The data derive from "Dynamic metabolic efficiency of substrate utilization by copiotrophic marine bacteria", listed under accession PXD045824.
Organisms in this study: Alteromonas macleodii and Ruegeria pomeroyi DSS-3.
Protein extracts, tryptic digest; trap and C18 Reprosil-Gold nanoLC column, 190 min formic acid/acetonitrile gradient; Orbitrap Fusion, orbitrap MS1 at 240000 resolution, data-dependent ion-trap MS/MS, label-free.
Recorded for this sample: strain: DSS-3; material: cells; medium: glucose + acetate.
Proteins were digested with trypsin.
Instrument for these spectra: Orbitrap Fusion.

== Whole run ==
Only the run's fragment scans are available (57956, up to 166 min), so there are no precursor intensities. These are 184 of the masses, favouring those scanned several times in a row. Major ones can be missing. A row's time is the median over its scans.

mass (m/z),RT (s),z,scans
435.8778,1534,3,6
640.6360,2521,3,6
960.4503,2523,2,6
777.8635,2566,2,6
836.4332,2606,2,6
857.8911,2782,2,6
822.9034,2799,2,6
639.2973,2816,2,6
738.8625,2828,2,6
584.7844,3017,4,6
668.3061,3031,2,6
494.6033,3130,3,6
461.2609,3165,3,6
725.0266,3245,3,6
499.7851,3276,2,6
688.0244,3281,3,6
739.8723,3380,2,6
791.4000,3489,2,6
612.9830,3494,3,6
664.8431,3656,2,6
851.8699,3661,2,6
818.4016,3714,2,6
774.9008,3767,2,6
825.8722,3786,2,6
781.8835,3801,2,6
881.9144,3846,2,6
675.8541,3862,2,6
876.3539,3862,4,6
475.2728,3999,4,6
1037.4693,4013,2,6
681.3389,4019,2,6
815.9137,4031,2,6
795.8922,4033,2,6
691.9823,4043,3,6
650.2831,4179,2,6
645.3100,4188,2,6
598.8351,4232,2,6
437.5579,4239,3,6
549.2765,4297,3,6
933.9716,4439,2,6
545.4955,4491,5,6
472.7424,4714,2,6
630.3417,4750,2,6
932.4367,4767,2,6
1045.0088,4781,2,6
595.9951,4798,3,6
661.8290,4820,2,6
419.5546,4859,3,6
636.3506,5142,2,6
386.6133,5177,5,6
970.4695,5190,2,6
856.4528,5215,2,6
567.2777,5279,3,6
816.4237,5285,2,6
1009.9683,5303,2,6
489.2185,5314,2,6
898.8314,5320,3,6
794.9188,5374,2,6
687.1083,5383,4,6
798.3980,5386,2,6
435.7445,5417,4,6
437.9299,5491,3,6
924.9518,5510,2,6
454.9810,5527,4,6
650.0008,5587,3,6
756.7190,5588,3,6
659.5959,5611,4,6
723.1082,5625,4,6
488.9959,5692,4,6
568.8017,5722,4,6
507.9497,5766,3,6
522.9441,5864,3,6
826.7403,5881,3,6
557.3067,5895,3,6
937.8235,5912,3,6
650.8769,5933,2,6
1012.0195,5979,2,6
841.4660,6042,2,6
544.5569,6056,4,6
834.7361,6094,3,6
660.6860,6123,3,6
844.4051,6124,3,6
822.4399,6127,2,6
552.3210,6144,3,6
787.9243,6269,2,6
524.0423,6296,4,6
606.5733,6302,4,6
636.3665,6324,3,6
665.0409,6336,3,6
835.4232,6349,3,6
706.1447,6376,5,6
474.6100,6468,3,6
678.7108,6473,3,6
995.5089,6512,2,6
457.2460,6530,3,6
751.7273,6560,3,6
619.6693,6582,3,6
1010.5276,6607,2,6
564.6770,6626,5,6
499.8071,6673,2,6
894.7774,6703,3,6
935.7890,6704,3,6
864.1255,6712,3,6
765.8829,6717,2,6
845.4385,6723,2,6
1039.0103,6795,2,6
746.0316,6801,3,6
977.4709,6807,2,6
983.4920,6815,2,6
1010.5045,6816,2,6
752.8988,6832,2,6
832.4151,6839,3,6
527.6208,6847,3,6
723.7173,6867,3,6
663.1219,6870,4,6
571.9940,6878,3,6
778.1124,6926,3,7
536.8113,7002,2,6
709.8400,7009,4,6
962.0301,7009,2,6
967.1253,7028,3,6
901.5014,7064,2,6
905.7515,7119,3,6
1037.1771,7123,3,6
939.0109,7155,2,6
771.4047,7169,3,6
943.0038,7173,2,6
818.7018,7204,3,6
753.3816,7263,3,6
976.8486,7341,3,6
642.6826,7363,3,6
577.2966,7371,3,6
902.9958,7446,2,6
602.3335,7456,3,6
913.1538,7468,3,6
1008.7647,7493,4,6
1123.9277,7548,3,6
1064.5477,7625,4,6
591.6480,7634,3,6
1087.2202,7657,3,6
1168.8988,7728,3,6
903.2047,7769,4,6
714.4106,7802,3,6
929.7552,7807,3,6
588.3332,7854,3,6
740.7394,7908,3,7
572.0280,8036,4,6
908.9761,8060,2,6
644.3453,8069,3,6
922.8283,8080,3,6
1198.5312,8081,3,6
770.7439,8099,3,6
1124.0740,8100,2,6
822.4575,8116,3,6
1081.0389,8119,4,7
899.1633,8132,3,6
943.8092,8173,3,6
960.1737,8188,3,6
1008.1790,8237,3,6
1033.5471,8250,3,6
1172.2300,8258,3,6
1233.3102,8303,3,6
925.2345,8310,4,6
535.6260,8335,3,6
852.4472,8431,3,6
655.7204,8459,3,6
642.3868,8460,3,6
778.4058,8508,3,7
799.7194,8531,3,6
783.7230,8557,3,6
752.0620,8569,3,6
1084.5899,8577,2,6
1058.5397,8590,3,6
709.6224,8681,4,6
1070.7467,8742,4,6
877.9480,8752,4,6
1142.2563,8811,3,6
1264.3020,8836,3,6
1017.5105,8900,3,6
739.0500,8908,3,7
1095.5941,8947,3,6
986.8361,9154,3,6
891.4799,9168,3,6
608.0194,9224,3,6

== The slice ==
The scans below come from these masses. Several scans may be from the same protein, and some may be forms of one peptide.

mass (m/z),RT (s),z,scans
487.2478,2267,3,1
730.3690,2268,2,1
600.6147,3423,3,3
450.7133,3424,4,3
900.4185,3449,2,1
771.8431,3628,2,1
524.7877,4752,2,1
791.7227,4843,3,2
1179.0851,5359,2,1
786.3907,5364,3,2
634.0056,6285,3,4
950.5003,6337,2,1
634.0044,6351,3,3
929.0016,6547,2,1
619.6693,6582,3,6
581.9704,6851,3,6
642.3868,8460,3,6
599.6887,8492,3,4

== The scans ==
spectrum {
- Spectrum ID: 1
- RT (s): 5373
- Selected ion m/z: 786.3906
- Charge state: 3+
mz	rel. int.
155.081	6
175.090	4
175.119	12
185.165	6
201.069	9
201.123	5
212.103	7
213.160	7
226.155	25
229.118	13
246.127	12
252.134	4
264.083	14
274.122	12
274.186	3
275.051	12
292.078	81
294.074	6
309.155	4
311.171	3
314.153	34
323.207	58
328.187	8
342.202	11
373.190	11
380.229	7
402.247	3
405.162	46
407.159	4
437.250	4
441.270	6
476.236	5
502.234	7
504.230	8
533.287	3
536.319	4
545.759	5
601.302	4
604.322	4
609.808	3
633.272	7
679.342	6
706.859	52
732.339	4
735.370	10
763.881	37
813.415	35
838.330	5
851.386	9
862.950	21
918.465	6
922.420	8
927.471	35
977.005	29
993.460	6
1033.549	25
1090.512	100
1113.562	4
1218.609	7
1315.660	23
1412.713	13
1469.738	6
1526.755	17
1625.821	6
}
What each peak is:
175.119 y1
274.186 y2
402.247 y3
533.287 y4
604.322 y5
851.386 y7
922.420 y8
993.460 y9
1090.512 y10
545.759 y10++
1218.609 y11
609.808 y11++
1315.660 y12
1412.713 y13
706.859 y13++
1469.738 y14
735.370 y14++
1526.755 y15
763.881 y15++
1625.821 y16
813.415 y16++
862.950 y17++
927.471 y18++
977.005 y19++
1033.549 y20++
1113.562 y21++
292.078 b2
405.162 b3
504.230 b4
633.272 b5
732.339 b6
918.465 y18-H2O++
264.083 a2
476.236 a4
155.081 GP internal
185.165 LV-CO internal
201.123 VE-CO internal
212.103 GGP internal
213.160 LV internal
226.155 PK internal
229.118 VE internal
246.127 C(+57.02)L-CO internal
252.134 GPP internal
274.122 C(+57.02)L internal
309.155 GGPP internal
311.171 VGGP internal
323.207 PPK internal
328.187 VEV internal
342.202 LVE internal
373.190 C(+57.02)LV internal
380.229 GPPK internal
441.270 LVEV internal
502.234 C(+57.02)LVE internal
Candidate sequences: {"MC(+57.02)LVEVVGGPPKPAASC(+57.02)AMQVR": 0.99}
From: NADH-quinone oxidoreductase (nuoG, Q5LPS5)

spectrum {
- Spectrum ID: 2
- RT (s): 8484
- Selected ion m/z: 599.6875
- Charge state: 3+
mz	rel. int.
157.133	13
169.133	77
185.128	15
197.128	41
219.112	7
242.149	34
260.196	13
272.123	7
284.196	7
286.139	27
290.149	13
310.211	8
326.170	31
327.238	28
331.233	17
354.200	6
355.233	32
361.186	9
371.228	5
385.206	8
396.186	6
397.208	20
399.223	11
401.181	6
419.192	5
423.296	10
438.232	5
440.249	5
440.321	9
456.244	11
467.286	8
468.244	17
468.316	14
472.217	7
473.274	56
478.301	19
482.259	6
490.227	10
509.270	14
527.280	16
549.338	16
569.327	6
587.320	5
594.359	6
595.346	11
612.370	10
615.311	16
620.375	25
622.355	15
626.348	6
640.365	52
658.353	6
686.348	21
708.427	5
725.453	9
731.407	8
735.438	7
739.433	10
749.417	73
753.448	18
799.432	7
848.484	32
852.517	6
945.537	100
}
What each peak is:
260.196 y2
331.233 y3
478.301 y4
549.338 y5
620.375 y6
749.417 y7
848.484 y8
945.537 y9
473.274 y9++
185.128 b2
242.149 b3
355.233 b4
468.316 b5
640.365 b7
753.448 b8
852.517 b9
731.407 y7-H2O
622.355 b7-H2O
735.438 b8-H2O
157.133 a2
327.238 a4
440.321 a5
612.370 a7
725.453 a8
169.133 VP-CO internal
197.128 VP internal
219.112 AF internal
272.123 EAA internal
284.196 GLI internal
286.139 IGD internal
290.149 AAF internal
310.211 LVP internal
326.170 PVE internal
361.186 AAFA internal
385.206 GDLV internal
397.208 PVEA internal
399.223 LIGD internal
419.192 EAAF internal
468.244 PVEAA internal
615.311 PVEAAF internal
Candidate sequences: {"LAGLIGDLVPVEAAFALK": 0.99}
From: NADH-quinone oxidoreductase (nuoG, Q5LPS5)

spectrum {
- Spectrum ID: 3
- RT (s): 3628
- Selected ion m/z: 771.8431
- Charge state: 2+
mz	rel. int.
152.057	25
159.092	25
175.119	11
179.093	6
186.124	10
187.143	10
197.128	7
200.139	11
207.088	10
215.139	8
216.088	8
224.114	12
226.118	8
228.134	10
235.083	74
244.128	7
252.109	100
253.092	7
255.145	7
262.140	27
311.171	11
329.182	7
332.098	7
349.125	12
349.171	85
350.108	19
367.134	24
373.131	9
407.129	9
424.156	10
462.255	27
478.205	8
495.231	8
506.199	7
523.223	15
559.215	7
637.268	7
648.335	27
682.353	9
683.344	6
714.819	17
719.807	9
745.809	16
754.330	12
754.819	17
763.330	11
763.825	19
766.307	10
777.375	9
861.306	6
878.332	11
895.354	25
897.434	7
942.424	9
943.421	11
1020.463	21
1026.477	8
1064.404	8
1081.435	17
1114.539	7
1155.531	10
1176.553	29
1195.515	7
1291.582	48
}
What each peak is:
262.140 y2
349.171 y3
462.255 y4
648.335 y5
777.375 y6
1020.463 y8
1176.553 y10
1291.582 y11
714.819 y12++
252.109 b2
367.134 b3
424.156 b4
523.223 b5
637.268 b6
766.307 b7
895.354 b8
1081.435 b9
244.128 y2-H2O
235.083 b2-NH3
349.125 b3-H2O
350.108 b3-NH3
407.129 b4-NH3
506.199 b5-NH3
878.332 b8-NH3
1064.404 b9-NH3
224.114 a2
495.231 a5
763.330 p-NH3++
253.092 HD internal
559.215 NEEW internal
159.092 W immonium
Candidate sequences: {"NHDGVNEEWISDK": 0.99}
From: NADH-quinone oxidoreductase (nuoG, Q5LPS5)

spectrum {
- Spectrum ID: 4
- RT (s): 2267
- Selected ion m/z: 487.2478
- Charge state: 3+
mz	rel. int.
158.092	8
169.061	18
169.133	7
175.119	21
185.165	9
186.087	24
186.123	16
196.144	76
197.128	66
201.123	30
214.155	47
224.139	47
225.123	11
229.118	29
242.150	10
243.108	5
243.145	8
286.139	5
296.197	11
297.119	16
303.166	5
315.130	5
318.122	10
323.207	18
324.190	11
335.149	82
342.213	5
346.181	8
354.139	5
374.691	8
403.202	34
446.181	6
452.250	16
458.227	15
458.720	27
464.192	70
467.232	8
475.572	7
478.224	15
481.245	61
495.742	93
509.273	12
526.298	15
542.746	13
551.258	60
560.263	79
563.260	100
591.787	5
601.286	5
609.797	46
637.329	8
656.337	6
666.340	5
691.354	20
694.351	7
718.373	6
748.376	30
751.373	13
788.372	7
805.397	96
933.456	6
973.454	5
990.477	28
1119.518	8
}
What each peak is:
175.119 y1
335.149 y2
464.192 y3
563.260 y4
691.354 y5
346.181 y5++
748.376 y6
374.691 y6++
805.397 y7
403.202 y7++
933.456 y8
467.232 y8++
990.477 y9
495.742 y9++
1119.518 y10
560.263 y10++
609.797 y11++
666.340 y12++
242.150 b2
158.092 y1-NH3
318.122 y2-NH3
446.181 y3-H2O
788.372 y7-NH3
458.227 y8-H2O++
458.720 y8-NH3++
973.454 y9-NH3
551.258 y10-H2O++
601.286 y11-NH3++
224.139 b2-H2O
225.123 b2-NH3
323.207 b3-H2O
324.190 b3-NH3
452.250 b4-H2O
509.273 b5-H2O
637.329 b6-H2O
694.351 b7-H2O
751.373 b8-H2O
214.155 a2
481.245 p-H2O+++
186.087 GQ internal
186.123 GK internal
201.123 VE-CO internal
229.118 VE internal
243.108 GQG internal
243.145 GGK internal
286.139 VEG internal
297.119 EGQ-H2O internal
315.130 EGQ internal
342.213 GGKV internal
Candidate sequences: {"QLVEGQGGKVEC(+57.02)R": 0.99}
From: NADH-quinone oxidoreductase (nuoG, Q5LPS5)

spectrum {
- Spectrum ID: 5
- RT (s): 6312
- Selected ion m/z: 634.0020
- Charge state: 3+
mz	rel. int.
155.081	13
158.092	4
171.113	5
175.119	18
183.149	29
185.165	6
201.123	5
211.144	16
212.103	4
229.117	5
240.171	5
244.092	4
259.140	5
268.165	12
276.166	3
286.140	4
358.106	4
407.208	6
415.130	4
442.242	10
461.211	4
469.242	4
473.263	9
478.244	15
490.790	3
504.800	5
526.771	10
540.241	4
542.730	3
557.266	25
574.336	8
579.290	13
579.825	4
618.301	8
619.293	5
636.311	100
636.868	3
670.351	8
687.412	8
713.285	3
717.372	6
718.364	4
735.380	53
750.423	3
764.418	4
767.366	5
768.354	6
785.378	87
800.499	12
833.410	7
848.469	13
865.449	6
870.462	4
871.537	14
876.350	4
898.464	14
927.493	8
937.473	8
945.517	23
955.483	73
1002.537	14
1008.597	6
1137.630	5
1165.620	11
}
What each peak is:
175.119 y1
276.166 y2
407.208 y3
478.244 y4
579.290 y5
636.311 y6
735.380 y7
848.469 y8
945.517 y9
473.263 y9++
1002.537 y10
442.242 b4
557.266 b5
670.351 b6
785.378 b7
898.464 b8
955.483 b9
526.771 b10++
1165.620 b11
158.092 y1-NH3
259.140 y2-NH3
618.301 y6-H2O
717.372 y7-H2O
540.241 b5-NH3
767.366 b7-H2O
768.354 b7-NH3
937.473 b9-H2O
469.242 b9-H2O++
870.462 a8
927.493 a9
1137.630 a11
155.081 GP internal
171.113 AV internal
183.149 PL-CO internal
201.123 DL-CO internal
211.144 PL internal
229.117 DL internal
268.165 LGP internal
286.140 AVD internal
Candidate sequences: {"RAVDDLDLGPLVGTAMTR": 0.99}
From: NADH-quinone oxidoreductase (nuoG, Q5LPS5)

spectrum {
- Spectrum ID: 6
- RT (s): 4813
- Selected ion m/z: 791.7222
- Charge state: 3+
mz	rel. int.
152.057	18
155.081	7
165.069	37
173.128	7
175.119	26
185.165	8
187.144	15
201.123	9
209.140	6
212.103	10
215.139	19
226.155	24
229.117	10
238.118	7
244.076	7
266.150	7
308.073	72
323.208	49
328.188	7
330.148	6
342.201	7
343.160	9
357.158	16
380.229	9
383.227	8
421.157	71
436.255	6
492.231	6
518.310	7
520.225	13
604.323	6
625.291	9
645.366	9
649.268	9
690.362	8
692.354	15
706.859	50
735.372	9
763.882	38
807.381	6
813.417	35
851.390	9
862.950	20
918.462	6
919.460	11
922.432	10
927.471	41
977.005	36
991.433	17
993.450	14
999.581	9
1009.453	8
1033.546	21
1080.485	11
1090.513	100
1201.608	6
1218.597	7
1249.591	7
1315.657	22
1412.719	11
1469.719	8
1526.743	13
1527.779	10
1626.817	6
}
Relative to scan 1, this peptide measures about 15.99 Da heavier. The peaks in common include scan 1's y14++, y15, y15++, y16++, y17++, y18++, y19++ and y20++. Moved by the same mass: that scan's b2 to 308.073, b3 to 421.157, b4 to 520.225, b5 to 649.268.
What each peak is:
175.119 y1
604.323 y5
851.390 y7
993.450 y9
1090.513 y10
1218.597 y11
1315.657 y12
1412.719 y13
706.859 y13++
735.372 y14++
1526.743 y15
763.882 y15++
813.417 y16++
862.950 y17++
927.471 y18++
977.005 y19++
1033.546 y20++
308.073 b2
421.157 b3
520.225 b4
649.268 b5
918.462 y18-H2O++
244.076 b2-CH4SO
357.158 b3-CH4SO
492.231 a4
155.081 GP internal
201.123 VE-CO internal
212.103 GGP internal
226.155 PK internal
229.117 VE internal
323.208 PPK internal
328.188 VEV internal
342.201 LVE internal
380.229 GPPK internal
Candidate sequences: {"M(+15.99)C(+57.02)LVEVVGGPPKPAASC(+57.02)AMQVR": 0.99}
From: NADH-quinone oxidoreductase (nuoG, Q5LPS5)

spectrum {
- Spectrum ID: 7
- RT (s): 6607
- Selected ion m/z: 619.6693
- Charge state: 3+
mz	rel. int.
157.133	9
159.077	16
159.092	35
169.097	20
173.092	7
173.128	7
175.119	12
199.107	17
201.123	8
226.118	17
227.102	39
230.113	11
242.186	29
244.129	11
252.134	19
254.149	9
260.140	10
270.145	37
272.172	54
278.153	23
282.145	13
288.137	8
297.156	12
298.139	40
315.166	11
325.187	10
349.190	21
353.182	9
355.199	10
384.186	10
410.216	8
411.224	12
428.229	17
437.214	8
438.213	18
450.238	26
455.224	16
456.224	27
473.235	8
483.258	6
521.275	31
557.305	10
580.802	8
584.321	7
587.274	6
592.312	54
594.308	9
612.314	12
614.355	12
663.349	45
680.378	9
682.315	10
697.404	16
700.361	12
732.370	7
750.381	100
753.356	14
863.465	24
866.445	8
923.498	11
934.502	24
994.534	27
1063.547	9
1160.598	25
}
What each peak is:
278.153 y2
349.190 y3
450.238 y4
521.275 y5
592.312 y6
663.349 y7
750.381 y8
863.465 y9
934.502 y10
1063.547 y11
1160.598 y12
580.802 y12++
242.186 b2
697.404 b6
923.498 b8
994.534 b9
252.134 y5-H2O++
732.370 y8-H2O
680.378 b6-NH3
159.077 SA internal
169.097 PA internal
173.092 AT internal
173.128 LS-CO internal
199.107 PE-CO internal
201.123 LS internal
226.118 AAT-H2O internal
227.102 PE internal
230.113 SAA internal
244.129 AAT internal
260.140 TW-CO internal
270.145 PAT internal
288.137 TW internal
298.139 PEA internal
315.166 AAAT internal
411.224 PEAL internal
456.224 PATW internal
682.315 PATWPE internal
159.092 W immonium
Candidate sequences: {"LKPATWPEALSAAATAMK": 0.99}
From: NADH-quinone oxidoreductase (nuoG, Q5LPS5)

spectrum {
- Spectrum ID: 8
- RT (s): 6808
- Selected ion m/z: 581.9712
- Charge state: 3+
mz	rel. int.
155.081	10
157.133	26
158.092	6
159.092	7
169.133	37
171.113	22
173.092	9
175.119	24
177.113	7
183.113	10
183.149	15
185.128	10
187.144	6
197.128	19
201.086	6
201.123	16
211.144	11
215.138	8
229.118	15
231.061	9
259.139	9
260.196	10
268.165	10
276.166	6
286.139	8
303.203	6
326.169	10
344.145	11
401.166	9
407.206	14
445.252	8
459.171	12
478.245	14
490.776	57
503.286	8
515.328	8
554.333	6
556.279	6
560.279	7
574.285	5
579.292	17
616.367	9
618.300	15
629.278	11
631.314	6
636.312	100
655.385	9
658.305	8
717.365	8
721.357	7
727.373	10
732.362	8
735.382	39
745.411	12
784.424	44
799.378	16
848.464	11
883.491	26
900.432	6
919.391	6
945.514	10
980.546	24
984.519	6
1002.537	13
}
Against scan 5, the neutral mass is about 156.09 Da lighter. The peaks in common include that scan's y3, y4, y5, y6, y7, y8, y9 and y10. Moved by the same mass: that scan's b5 to 401.166 (b4 here), b7 to 629.278 (b6 here), b9 to 799.378 (b8 here).
What each peak is:
175.119 y1
276.166 y2
407.206 y3
478.245 y4
579.292 y5
636.312 y6
735.382 y7
848.464 y8
945.514 y9
1002.537 y10
171.113 b2
286.139 b3
401.166 b4
629.278 b6
799.378 b8
158.092 y1-NH3
259.139 y2-NH3
618.300 y6-H2O
717.365 y7-H2O
984.519 y10-H2O
268.165 LGP internal
344.145 DDL internal
459.171 DDLD internal
Candidate sequences: {"AVDDLDLGPLVGTAMTR": 0.99}
From: NADH-quinone oxidoreductase (nuoG, Q5LPS5)

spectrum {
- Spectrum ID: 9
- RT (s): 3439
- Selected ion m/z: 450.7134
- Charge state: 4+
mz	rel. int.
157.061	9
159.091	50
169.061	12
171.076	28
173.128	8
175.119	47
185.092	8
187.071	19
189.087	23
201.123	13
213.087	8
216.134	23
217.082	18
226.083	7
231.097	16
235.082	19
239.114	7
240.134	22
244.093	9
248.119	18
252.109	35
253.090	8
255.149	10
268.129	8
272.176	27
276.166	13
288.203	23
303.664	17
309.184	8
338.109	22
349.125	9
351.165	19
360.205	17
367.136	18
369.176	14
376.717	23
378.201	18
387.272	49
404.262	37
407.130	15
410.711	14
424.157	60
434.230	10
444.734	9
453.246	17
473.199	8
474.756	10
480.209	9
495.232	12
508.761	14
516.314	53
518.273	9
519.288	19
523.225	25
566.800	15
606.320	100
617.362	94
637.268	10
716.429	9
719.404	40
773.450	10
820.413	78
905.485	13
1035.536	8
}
Compared with scan 3, the neutral mass is about 257.15 Da heavier. The peaks in common include that scan's b2, b3, b4, b5 and b6. Moved by the same mass: scan 3's y2 to 519.288 (y4 here), y3 to 606.320 (y5 here), y4 to 719.404 (y6 here), y5 to 905.485 (y7 here).
What each peak is:
175.119 y1
276.166 y2
404.262 y3
519.288 y4
606.320 y5
303.664 y5++
719.404 y6
360.205 y6++
905.485 y7
453.246 y7++
252.109 b2
367.136 b3
424.157 b4
523.225 b5
637.268 b6
444.734 y7-NH3++
508.761 y8-H2O++
235.082 b2-NH3
349.125 b3-H2O
407.130 b4-NH3
495.232 a5
173.128 IS-CO internal
201.123 IS internal
226.083 NE-H2O internal
244.093 NE internal
253.090 HD internal
159.091 W immonium
Candidate sequences: {"NHDGVNEEWISDKTR": 0.99}
From: NADH-quinone oxidoreductase (nuoG, Q5LPS5)

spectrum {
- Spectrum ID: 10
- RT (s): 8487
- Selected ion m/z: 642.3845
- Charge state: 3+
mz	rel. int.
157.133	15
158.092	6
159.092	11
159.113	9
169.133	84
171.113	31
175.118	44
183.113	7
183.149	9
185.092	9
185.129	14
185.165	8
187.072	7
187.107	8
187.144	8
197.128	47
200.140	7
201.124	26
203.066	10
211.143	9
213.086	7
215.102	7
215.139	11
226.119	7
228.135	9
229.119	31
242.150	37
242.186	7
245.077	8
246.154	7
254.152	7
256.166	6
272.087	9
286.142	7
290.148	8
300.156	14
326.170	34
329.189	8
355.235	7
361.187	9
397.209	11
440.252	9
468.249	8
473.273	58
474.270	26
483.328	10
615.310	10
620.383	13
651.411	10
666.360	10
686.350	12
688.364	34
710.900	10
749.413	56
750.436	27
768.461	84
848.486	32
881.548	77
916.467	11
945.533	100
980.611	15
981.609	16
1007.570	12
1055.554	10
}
Against scan 2, the neutral mass is about 128.09 Da heavier. The peaks in common include scan 2's y6, y7, y8, y9 and y9++. Shifted by that mass: that scan's b4 to 483.328 (b5 here), b7 to 768.461 (b8 here), b8 to 881.548 (b9 here), b9 to 980.611 (b10 here).
What each peak is:
620.383 y6
749.413 y7
848.486 y8
945.533 y9
473.273 y9++
242.186 b2
483.328 b5
768.461 b8
881.548 b9
980.611 b10
242.150 LAG internal
286.142 IGD internal
290.148 AAF internal
300.156 VEA internal
326.170 PVE internal
355.235 LAGL internal
361.187 AAFA internal
397.209 PVEA internal
615.310 PVEAAF internal
981.609 b10 M+1
Candidate sequences: {"KLAGLIGDLVPVEAAFALK": 0.90}
From: NADH-quinone oxidoreductase (nuoG, Q5LPS5)

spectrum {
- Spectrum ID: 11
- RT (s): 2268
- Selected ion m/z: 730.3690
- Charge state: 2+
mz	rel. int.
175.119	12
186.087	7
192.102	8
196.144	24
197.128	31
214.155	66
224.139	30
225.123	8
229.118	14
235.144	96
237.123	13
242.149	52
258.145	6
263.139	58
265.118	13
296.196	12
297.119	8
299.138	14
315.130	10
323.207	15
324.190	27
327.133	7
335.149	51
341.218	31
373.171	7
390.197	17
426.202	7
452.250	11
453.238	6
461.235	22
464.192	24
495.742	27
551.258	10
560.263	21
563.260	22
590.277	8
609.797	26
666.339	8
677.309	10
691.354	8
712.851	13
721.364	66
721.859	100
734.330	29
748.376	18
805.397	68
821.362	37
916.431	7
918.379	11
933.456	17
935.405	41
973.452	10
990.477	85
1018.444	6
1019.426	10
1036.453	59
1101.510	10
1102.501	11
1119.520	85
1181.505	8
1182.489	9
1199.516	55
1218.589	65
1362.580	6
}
Same neutral mass as scan 4, in a different charge state and at about the same time. The peaks in common include that scan's y7, y8, y9, y9++, y10, y10++, y11++ and y12++.
What each peak is:
175.119 y1
335.149 y2
464.192 y3
563.260 y4
691.354 y5
748.376 y6
805.397 y7
933.456 y8
990.477 y9
495.742 y9++
1119.520 y10
560.263 y10++
1218.589 y11
609.797 y11++
666.339 y12++
242.149 b2
341.218 b3
916.431 y8-NH3
973.452 y9-NH3
1101.510 y10-H2O
1102.501 y10-NH3
551.258 y10-H2O++
224.139 b2-H2O
225.123 b2-NH3
323.207 b3-H2O
324.190 b3-NH3
452.250 b4-H2O
453.238 b4-NH3
214.155 a2
721.364 p-H2O++
721.859 p-NH3++
186.087 GQ internal
229.118 VE internal
297.119 EGQ-H2O internal
315.130 EGQ internal
Candidate sequences: {"QLVEGQGGKVEC(+57.02)R": 0.99}
From: NADH-quinone oxidoreductase (nuoG, Q5LPS5)
Probable co-eluting peptide: VYYTNSGSEANEK (2+), giving b2 263.139, y3 390.197, b3 426.202, y4 461.235, y5 590.277, y6 677.309, y7 734.330, y8 821.362, y9 935.405, y10 1036.453, y11 1199.516, y12 1362.580

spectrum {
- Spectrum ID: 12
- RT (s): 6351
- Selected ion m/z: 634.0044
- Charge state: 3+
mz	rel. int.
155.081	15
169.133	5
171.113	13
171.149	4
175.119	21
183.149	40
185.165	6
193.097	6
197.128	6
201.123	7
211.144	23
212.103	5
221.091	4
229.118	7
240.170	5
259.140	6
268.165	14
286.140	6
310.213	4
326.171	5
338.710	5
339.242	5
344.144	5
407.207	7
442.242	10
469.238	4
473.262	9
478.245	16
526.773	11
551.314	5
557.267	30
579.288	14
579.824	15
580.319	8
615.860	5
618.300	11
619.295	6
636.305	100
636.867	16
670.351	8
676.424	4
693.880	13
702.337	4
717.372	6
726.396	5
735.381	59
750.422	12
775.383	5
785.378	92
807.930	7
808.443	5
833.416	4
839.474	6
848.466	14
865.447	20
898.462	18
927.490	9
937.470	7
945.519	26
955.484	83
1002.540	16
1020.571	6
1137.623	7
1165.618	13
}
The same precursor as scan 5. Recurring here: scan 5's y3, y4, y5, y7, y8, y9, y9++ and y10.
What each peak is:
175.119 y1
407.207 y3
478.245 y4
579.288 y5
735.381 y7
848.466 y8
945.519 y9
473.262 y9++
1002.540 y10
442.242 b4
557.267 b5
670.351 b6
785.378 b7
898.462 b8
955.484 b9
526.773 b10++
1165.618 b11
259.140 y2-NH3
618.300 y6-H2O
717.372 y7-H2O
937.470 b9-H2O
469.238 b9-H2O++
927.490 a9
1137.623 a11
155.081 GP internal
171.113 AV internal
183.149 PL-CO internal
201.123 DL-CO internal
211.144 PL internal
229.118 DL internal
268.165 LGP internal
286.140 AVD internal
310.213 PLV internal
344.144 DDL internal
Candidate sequences: {"RAVDDLDLGPLVGTAMTR": 0.99}
From: NADH-quinone oxidoreductase (nuoG, Q5LPS5)

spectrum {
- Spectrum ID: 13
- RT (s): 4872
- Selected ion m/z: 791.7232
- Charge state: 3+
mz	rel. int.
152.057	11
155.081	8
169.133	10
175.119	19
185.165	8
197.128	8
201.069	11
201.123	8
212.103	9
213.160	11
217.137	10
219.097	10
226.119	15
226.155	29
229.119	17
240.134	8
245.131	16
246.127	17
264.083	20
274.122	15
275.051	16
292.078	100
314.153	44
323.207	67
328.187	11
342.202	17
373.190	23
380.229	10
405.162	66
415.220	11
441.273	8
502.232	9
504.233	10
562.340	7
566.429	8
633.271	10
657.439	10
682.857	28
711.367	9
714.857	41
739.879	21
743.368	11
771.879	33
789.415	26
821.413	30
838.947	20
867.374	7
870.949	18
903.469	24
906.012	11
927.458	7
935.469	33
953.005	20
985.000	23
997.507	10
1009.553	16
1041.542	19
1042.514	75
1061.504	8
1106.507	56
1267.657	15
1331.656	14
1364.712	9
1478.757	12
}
Compared with scan 1, the neutral mass is about 16.00 Da heavier. Recurring here: scan 1's b2, b3, b4, b5 and y1. Moved by the same mass, divided by the ion's charge: scan 1's y7 to 867.374, y10 to 1106.507, y12 to 1331.656, y13++ to 714.857, y14++ to 743.368.
What each peak is:
175.119 y1
867.374 y7
1106.507 y10
1331.656 y12
714.857 y13++
743.368 y14++
771.879 y15++
821.413 y16++
870.949 y17++
935.469 y18++
985.000 y19++
1041.542 y20++
292.078 b2
405.162 b3
504.233 b4
633.271 b5
1042.514 b10
1267.657 b12
1364.712 b13
682.857 b13++
711.367 y14-CH4SO++
1478.757 y15-CH4SO
739.879 y15-CH4SO++
789.415 y16-CH4SO++
838.947 y17-CH4SO++
903.469 y18-CH4SO++
953.005 y19-CH4SO++
264.083 a2
155.081 GP internal
185.165 LV-CO internal
201.123 VE-CO internal
212.103 GGP internal
213.160 LV internal
226.155 PK internal
229.119 VE internal
240.134 PAA internal
246.127 C(+57.02)L-CO internal
274.122 C(+57.02)L internal
323.207 PPK internal
328.187 VEV internal
342.202 LVE internal
373.190 C(+57.02)LV internal
380.229 GPPK internal
441.273 LVEV internal
502.232 C(+57.02)LVE internal
Candidate sequences: {"MC(+57.02)LVEVVGGPPKPAASC(+57.02)AM(+15.99)QVR": 0.99}
From: NADH-quinone oxidoreductase (nuoG, Q5LPS5)

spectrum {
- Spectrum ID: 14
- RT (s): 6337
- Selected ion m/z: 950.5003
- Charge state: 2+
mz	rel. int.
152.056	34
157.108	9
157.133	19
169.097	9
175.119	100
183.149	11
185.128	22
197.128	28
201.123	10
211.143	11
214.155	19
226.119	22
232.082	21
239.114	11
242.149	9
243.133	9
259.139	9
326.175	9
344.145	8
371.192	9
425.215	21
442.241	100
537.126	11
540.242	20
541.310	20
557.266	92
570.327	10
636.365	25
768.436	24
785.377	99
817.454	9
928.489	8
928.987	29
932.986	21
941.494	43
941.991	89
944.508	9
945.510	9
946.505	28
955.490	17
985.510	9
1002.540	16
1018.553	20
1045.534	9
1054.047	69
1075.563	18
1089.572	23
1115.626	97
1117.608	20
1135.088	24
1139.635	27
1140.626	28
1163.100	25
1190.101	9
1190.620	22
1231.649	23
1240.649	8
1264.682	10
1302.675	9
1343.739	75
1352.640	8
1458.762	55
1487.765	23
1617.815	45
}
The same neutral mass as scan 5, in a different charge state and at about the same time. Shared peaks include scan 5's b4, b5, b7, b9, y1, y9 and y10.
What each peak is:
175.119 y1
945.510 y9
1002.540 y10
1115.626 y11
1343.739 y13
1458.762 y14
442.241 b4
557.266 b5
785.377 b7
955.490 b9
1264.682 b12
157.108 y1-H2O
259.139 y2-NH3
928.489 y9-NH3
985.510 y10-NH3
425.215 b4-NH3
540.242 b5-NH3
941.494 p-H2O++
941.991 p-NH3++
183.149 PL-CO internal
211.143 PL internal
344.145 DDL internal
Candidate sequences: {"RAVDDLDLGPLVGTAMTR": 0.90}
From: NADH-quinone oxidoreductase (nuoG, Q5LPS5)

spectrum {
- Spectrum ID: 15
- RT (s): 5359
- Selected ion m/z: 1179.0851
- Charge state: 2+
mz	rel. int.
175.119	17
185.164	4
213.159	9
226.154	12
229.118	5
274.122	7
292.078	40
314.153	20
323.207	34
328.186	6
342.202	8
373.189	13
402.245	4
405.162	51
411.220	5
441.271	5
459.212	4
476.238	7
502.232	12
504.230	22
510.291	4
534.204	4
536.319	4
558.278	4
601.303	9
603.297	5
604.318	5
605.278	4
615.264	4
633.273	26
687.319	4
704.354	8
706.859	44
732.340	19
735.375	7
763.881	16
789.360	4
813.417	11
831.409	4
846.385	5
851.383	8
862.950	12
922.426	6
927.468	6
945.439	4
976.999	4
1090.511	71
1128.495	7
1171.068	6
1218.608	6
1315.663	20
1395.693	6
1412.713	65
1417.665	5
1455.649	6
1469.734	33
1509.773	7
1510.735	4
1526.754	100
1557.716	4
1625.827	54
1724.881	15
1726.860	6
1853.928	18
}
Same neutral mass as scan 1, at another charge and at about the same time. The peaks in common include scan 1's y14++, y15, y15++, y16, y16++, y17++, y18++ and y19++.
What each peak is:
175.119 y1
402.245 y3
604.318 y5
851.383 y7
922.426 y8
1090.511 y10
1218.608 y11
1315.663 y12
1412.713 y13
706.859 y13++
1469.734 y14
735.375 y14++
1526.754 y15
763.881 y15++
1625.827 y16
813.417 y16++
1724.881 y17
862.950 y17++
1853.928 y18
927.468 y18++
976.999 y19++
292.078 b2
405.162 b3
504.230 b4
633.273 b5
732.340 b6
831.409 b7
1395.693 y13-NH3
615.264 b5-H2O
476.238 a4
605.278 a5
185.164 LV-CO internal
213.159 LV internal
226.154 PK internal
229.118 VE internal
274.122 C(+57.02)L internal
323.207 PPK internal
328.186 VEV internal
342.202 LVE internal
373.189 C(+57.02)LV internal
441.271 LVEV internal
502.232 C(+57.02)LVE internal
Candidate sequences: {"MC(+57.02)LVEVVGGPPKPAASC(+57.02)AMQVR": 0.99}
From: NADH-quinone oxidoreductase (nuoG, Q5LPS5)

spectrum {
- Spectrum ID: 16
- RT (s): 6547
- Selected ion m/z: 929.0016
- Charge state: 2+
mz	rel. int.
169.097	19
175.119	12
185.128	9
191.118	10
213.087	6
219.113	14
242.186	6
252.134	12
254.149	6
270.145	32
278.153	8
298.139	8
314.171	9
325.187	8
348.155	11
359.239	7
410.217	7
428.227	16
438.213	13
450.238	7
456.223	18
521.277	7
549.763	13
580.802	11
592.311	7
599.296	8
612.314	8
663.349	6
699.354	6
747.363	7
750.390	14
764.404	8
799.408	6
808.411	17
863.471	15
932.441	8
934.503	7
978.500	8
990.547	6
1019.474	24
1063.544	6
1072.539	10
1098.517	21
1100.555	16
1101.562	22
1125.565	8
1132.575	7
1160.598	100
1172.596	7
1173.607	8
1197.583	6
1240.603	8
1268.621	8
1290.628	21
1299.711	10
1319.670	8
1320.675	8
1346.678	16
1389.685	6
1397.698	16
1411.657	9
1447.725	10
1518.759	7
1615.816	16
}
The same neutral mass as scan 7, at another charge. Shared peaks include that scan's y5, y6, y7, y9, y10, y11, y12 and y12++.
What each peak is:
278.153 y2
450.238 y4
521.277 y5
592.311 y6
663.349 y7
863.471 y9
934.503 y10
1063.544 y11
1160.598 y12
580.802 y12++
1346.678 y13
1447.725 y14
1518.759 y15
1615.816 y16
808.411 y16++
242.186 b2
799.408 y16-H2O++
252.134 PAT-H2O internal
270.145 PAT internal
298.139 PEA internal
314.171 EAL internal
456.223 PATW internal
Candidate sequences: {"LKPATWPEALSAAATAMK": 0.99}
From: NADH-quinone oxidoreductase (nuoG, Q5LPS5)
Probable co-eluting peptide: DFGGAGNDFDVNTFNLR (2+), giving y1 175.119, y6 764.404, y8 978.500, y9 1125.565, y10 1240.603, y12 1411.657

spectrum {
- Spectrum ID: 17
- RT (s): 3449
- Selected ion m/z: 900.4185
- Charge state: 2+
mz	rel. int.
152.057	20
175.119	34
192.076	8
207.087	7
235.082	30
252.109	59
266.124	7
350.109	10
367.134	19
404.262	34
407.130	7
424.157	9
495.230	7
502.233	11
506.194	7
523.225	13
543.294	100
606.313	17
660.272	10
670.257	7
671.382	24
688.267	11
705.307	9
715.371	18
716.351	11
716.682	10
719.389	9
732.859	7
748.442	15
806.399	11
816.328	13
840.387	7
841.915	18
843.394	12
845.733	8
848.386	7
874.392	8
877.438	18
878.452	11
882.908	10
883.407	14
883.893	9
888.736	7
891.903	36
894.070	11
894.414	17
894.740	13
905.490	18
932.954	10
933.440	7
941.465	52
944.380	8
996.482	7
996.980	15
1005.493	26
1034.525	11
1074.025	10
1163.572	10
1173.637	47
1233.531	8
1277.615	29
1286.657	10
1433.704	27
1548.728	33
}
The same neutral mass as scan 9, at another charge and at about the same time. Recurring here: scan 9's b2, b3, b4, b5, y1, y3, y5 and y7.
What each peak is:
175.119 y1
404.262 y3
606.313 y5
905.490 y7
1034.525 y8
1163.572 y9
1277.615 y10
1433.704 y12
1548.728 y13
843.394 y14++
252.109 b2
367.134 b3
424.157 b4
523.225 b5
235.082 b2-NH3
350.109 b3-NH3
407.130 b4-NH3
506.194 b5-NH3
495.230 a5
891.903 p-NH3++
502.233 WISD internal
Candidate sequences: {"NHDGVNEEWISDKTR": 0.99}
From: NADH-quinone oxidoreductase (nuoG, Q5LPS5)
Probable co-eluting peptide: YGENSHQQAAFYTDGSNRPGVATAR (3+), giving y7 671.382, b6 688.267, b7 816.328, b8 944.380, b11 1233.531

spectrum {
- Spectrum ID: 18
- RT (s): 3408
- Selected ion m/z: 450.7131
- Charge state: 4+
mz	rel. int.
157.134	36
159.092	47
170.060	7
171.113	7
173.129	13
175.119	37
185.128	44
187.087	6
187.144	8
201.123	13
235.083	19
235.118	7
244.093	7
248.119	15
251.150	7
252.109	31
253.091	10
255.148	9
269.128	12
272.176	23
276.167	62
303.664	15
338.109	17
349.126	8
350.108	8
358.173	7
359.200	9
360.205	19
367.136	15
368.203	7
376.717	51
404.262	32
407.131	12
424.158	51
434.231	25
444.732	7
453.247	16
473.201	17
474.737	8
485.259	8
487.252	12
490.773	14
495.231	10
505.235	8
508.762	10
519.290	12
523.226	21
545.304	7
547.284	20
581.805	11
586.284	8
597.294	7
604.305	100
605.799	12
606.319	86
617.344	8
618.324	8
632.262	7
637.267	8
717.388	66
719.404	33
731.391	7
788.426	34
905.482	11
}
The same neutral mass as scan 17, at another charge. Recurring here: that scan's b2, b3, b4, b5, y1, y3, y5 and y7.
What each peak is:
175.119 y1
276.167 y2
404.262 y3
519.290 y4
606.319 y5
303.664 y5++
719.404 y6
360.205 y6++
905.482 y7
453.247 y7++
252.109 b2
367.136 b3
424.158 b4
523.226 b5
637.267 b6
444.732 y7-NH3++
508.762 y8-H2O++
235.083 b2-NH3
349.126 b3-H2O
350.108 b3-NH3
407.131 b4-NH3
495.231 a5
173.129 IS-CO internal
201.123 IS internal
244.093 NE internal
253.091 HD internal
159.092 W immonium
Candidate sequences: {"NHDGVNEEWISDKTR": 0.99}
From: NADH-quinone oxidoreductase (nuoG, Q5LPS5)
Probable co-eluting peptide: IAIGGVDTR (2+), giving b2 185.128, y5 547.284, y6 604.305, y7 717.388, y8 788.426

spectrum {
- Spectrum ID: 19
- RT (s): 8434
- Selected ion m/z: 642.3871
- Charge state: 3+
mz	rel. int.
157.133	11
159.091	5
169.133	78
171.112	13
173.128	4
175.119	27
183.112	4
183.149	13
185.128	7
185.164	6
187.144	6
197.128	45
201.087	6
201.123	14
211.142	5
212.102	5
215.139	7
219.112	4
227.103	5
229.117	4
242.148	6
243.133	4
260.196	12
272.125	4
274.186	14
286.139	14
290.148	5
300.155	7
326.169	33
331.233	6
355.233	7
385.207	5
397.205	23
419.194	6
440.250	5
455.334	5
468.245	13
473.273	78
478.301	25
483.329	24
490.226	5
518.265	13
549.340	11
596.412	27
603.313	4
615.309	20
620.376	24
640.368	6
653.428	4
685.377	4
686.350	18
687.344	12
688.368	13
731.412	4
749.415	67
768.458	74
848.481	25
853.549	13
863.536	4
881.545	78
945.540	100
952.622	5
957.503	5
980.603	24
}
Same precursor as scan 10. Shared peaks include that scan's b8, b9, b10, y6, y7, y8, y9 and y9++.
What each peak is:
260.196 y2
331.233 y3
478.301 y4
549.340 y5
620.376 y6
749.415 y7
848.481 y8
945.540 y9
473.273 y9++
483.329 b5
596.412 b6
653.428 b7
768.458 b8
881.545 b9
980.603 b10
731.412 y7-H2O
863.536 b9-H2O
455.334 a5
853.549 a9
952.622 a10
157.133 LA-CO internal
169.133 VP-CO internal
171.112 GL internal
185.128 LA internal
197.128 VP internal
201.087 EA internal
201.123 DL-CO internal
219.112 AF internal
229.117 DL internal
242.148 LAG internal
272.125 EAA internal
286.139 IGD internal
290.148 AAF internal
300.155 VEA internal
326.169 PVE internal
355.233 LAGL internal
385.207 GDLV internal
397.205 PVEA internal
419.194 EAAF internal
468.245 PVEAA internal
615.309 PVEAAF internal
Candidate sequences: {"KLAGLIGDLVPVEAAFALK": 0.99}
From: NADH-quinone oxidoreductase (nuoG, Q5LPS5)

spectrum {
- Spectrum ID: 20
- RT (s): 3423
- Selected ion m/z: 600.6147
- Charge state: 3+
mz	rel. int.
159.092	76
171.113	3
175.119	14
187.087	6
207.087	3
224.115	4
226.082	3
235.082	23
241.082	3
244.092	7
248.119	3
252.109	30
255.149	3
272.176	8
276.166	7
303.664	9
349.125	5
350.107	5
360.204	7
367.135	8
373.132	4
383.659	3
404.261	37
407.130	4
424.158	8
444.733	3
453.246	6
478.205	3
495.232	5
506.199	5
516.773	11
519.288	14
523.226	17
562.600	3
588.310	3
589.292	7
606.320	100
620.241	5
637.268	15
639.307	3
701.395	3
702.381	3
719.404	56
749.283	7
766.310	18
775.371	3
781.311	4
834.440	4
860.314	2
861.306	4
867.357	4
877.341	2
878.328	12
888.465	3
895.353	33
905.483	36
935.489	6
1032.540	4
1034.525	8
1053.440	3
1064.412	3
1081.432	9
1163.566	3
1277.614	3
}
Same neutral mass as scan 17, in a different charge state and at about the same time. The peaks in common include scan 17's b5, y1, y3, y5, y7, y8, y9 and y10.
What each peak is:
175.119 y1
276.166 y2
404.261 y3
519.288 y4
606.320 y5
303.664 y5++
719.404 y6
360.204 y6++
905.483 y7
453.246 y7++
1034.525 y8
1163.566 y9
1277.614 y10
639.307 y10++
562.600 y14+++
252.109 b2
367.135 b3
424.158 b4
523.226 b5
637.268 b6
766.310 b7
383.659 b7++
895.353 b8
1081.432 b9
588.310 y5-H2O
589.292 y5-NH3
701.395 y6-H2O
702.381 y6-NH3
888.465 y7-NH3
444.733 y7-NH3++
235.082 b2-NH3
349.125 b3-H2O
350.107 b3-NH3
407.130 b4-NH3
506.199 b5-NH3
620.241 b6-NH3
749.283 b7-NH3
877.341 b8-H2O
878.328 b8-NH3
1064.412 b9-NH3
224.115 a2
495.232 a5
867.357 a8
1053.440 a9
226.082 NE-H2O internal
244.092 NE internal
373.132 NEE internal
159.092 W immonium
Candidate sequences: {"NHDGVNEEWISDKTR": 0.99}
From: NADH-quinone oxidoreductase (nuoG, Q5LPS5)

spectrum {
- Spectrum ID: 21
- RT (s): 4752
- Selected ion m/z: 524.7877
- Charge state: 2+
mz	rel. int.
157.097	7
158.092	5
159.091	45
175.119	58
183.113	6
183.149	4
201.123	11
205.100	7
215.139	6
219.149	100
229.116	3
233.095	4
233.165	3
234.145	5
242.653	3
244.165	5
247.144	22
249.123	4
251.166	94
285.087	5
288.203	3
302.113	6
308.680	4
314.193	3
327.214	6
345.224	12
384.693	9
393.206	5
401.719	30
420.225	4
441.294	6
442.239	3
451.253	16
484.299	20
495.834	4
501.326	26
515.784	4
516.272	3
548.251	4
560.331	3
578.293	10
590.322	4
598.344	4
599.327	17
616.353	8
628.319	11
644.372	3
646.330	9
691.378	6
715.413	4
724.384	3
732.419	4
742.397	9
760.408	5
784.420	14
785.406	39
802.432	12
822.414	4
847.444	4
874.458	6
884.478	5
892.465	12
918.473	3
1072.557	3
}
What each peak is:
175.119 y1
501.326 y4
251.166 y4++
616.353 y5
308.680 y5++
802.432 y6
401.719 y6++
451.253 y7++
247.144 b2
548.251 b4
874.458 b7
158.092 y1-NH3
314.193 y2-NH3
484.299 y4-NH3
242.653 y4-NH3++
598.344 y5-H2O
599.327 y5-NH3
784.420 y6-H2O
785.406 y6-NH3
393.206 y6-NH3++
884.478 y7-NH3
219.149 a2
515.784 p-H2O++
516.272 p-NH3++
302.113 WD internal
327.214 GLR internal
442.239 DGLR internal
159.091 W immonium
Candidate sequences: {"FVWDGLRR": 0.99}
From: NADH-quinone oxidoreductase (nuoG, Q5LPS5)

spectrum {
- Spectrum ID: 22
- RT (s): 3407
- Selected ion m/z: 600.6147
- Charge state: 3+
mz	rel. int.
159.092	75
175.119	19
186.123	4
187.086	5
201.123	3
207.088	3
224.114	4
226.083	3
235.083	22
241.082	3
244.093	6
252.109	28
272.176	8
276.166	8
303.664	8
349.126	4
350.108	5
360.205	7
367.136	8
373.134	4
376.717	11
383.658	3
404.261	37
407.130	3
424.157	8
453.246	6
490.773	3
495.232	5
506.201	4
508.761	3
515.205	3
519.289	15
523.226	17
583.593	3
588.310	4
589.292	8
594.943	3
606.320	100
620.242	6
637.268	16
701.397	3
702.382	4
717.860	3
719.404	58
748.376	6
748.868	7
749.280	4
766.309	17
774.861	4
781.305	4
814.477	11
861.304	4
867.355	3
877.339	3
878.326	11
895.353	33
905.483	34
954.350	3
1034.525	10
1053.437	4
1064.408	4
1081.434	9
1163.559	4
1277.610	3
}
Same precursor as scan 20 and at about the same time. Shared peaks include that scan's y5++, y6, y6++, y7, y7++, y8, y9 and y10.
What each peak is:
175.119 y1
276.166 y2
404.261 y3
519.289 y4
606.320 y5
303.664 y5++
719.404 y6
360.205 y6++
905.483 y7
453.246 y7++
1034.525 y8
1163.559 y9
1277.610 y10
774.861 y13++
252.109 b2
367.136 b3
424.157 b4
523.226 b5
637.268 b6
766.309 b7
383.658 b7++
895.353 b8
1081.434 b9
588.310 y5-H2O
589.292 y5-NH3
701.397 y6-H2O
702.382 y6-NH3
508.761 y8-H2O++
235.083 b2-NH3
349.126 b3-H2O
350.108 b3-NH3
407.130 b4-NH3
506.201 b5-NH3
620.242 b6-NH3
749.280 b7-NH3
877.339 b8-H2O
878.326 b8-NH3
1064.408 b9-NH3
224.114 a2
495.232 a5
867.355 a8
1053.437 a9
594.943 p-NH3+++
201.123 IS internal
226.083 NE-H2O internal
244.093 NE internal
373.134 NEE internal
159.092 W immonium
Candidate sequences: {"NHDGVNEEWISDKTR": 0.99}
From: NADH-quinone oxidoreductase (nuoG, Q5LPS5)

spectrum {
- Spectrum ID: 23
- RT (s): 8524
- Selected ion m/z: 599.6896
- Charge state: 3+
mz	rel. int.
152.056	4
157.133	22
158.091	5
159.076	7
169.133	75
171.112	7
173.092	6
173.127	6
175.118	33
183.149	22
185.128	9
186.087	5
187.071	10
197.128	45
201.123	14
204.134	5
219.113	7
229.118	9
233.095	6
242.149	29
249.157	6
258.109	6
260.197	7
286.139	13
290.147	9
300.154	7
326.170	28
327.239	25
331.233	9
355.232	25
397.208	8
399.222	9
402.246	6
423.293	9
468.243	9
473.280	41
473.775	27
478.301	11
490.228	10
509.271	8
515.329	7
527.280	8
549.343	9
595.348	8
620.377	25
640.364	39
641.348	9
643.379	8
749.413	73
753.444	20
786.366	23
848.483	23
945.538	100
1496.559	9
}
Same precursor as scan 2. Shared peaks include that scan's y3, y4, y5, y6, y7, y8, y9 and y9++.
What each peak is:
260.197 y2
331.233 y3
478.301 y4
549.343 y5
620.377 y6
749.413 y7
848.483 y8
945.538 y9
473.280 y9++
185.128 b2
242.149 b3
355.232 b4
640.364 b7
753.444 b8
157.133 a2
327.239 a4
169.133 VP-CO internal
171.112 GL internal
197.128 VP internal
201.123 DL-CO internal
219.113 AF internal
229.118 DL internal
286.139 IGD internal
290.147 AAF internal
300.154 VEA internal
326.170 PVE internal
397.208 PVEA internal
399.222 LIGD internal
468.243 PVEAA internal
Candidate sequences: {"LAGLIGDLVPVEAAFALK": 0.99}
From: NADH-quinone oxidoreductase (nuoG, Q5LPS5)

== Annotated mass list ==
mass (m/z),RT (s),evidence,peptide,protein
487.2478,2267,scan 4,QLVEGQGGKVEC(+57.02)R,nuoG
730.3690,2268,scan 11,QLVEGQGGKVEC(+57.02)R,nuoG
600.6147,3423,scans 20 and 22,NHDGVNEEWISDKTR,nuoG
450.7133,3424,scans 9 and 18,NHDGVNEEWISDKTR,nuoG
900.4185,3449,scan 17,NHDGVNEEWISDKTR,nuoG
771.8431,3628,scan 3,NHDGVNEEWISDK,nuoG
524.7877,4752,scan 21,FVWDGLRR,nuoG
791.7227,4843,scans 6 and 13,M(+15.99)C(+57.02)LVEVVGGPPKPAASC(+57.02)AMQVR,nuoG
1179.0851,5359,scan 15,MC(+57.02)LVEVVGGPPKPAASC(+57.02)AMQVR,nuoG
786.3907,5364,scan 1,MC(+57.02)LVEVVGGPPKPAASC(+57.02)AMQVR,nuoG
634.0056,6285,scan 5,RAVDDLDLGPLVGTAMTR,nuoG
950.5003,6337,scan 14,RAVDDLDLGPLVGTAMTR,nuoG
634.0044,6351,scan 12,RAVDDLDLGPLVGTAMTR,nuoG
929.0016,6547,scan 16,LKPATWPEALSAAATAMK,nuoG
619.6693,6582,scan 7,LKPATWPEALSAAATAMK,nuoG
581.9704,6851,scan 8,AVDDLDLGPLVGTAMTR,nuoG
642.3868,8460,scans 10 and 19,KLAGLIGDLVPVEAAFALK,nuoG
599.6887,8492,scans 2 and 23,LAGLIGDLVPVEAAFALK,nuoG

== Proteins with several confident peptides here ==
- Scans 1, 2, 3, 4, 5, 6, 7, 8, 9, 10, 11, 12, 13, 14, 15, 16, 17, 18, 19, 20, 21, 22 and 23: 10 peptides of NADH-quinone oxidoreductase (nuoG, Q5LPS5). These scans cover residues 50-71, 140-157, 259-281, 295-312 and 315-346 of its 674 residues.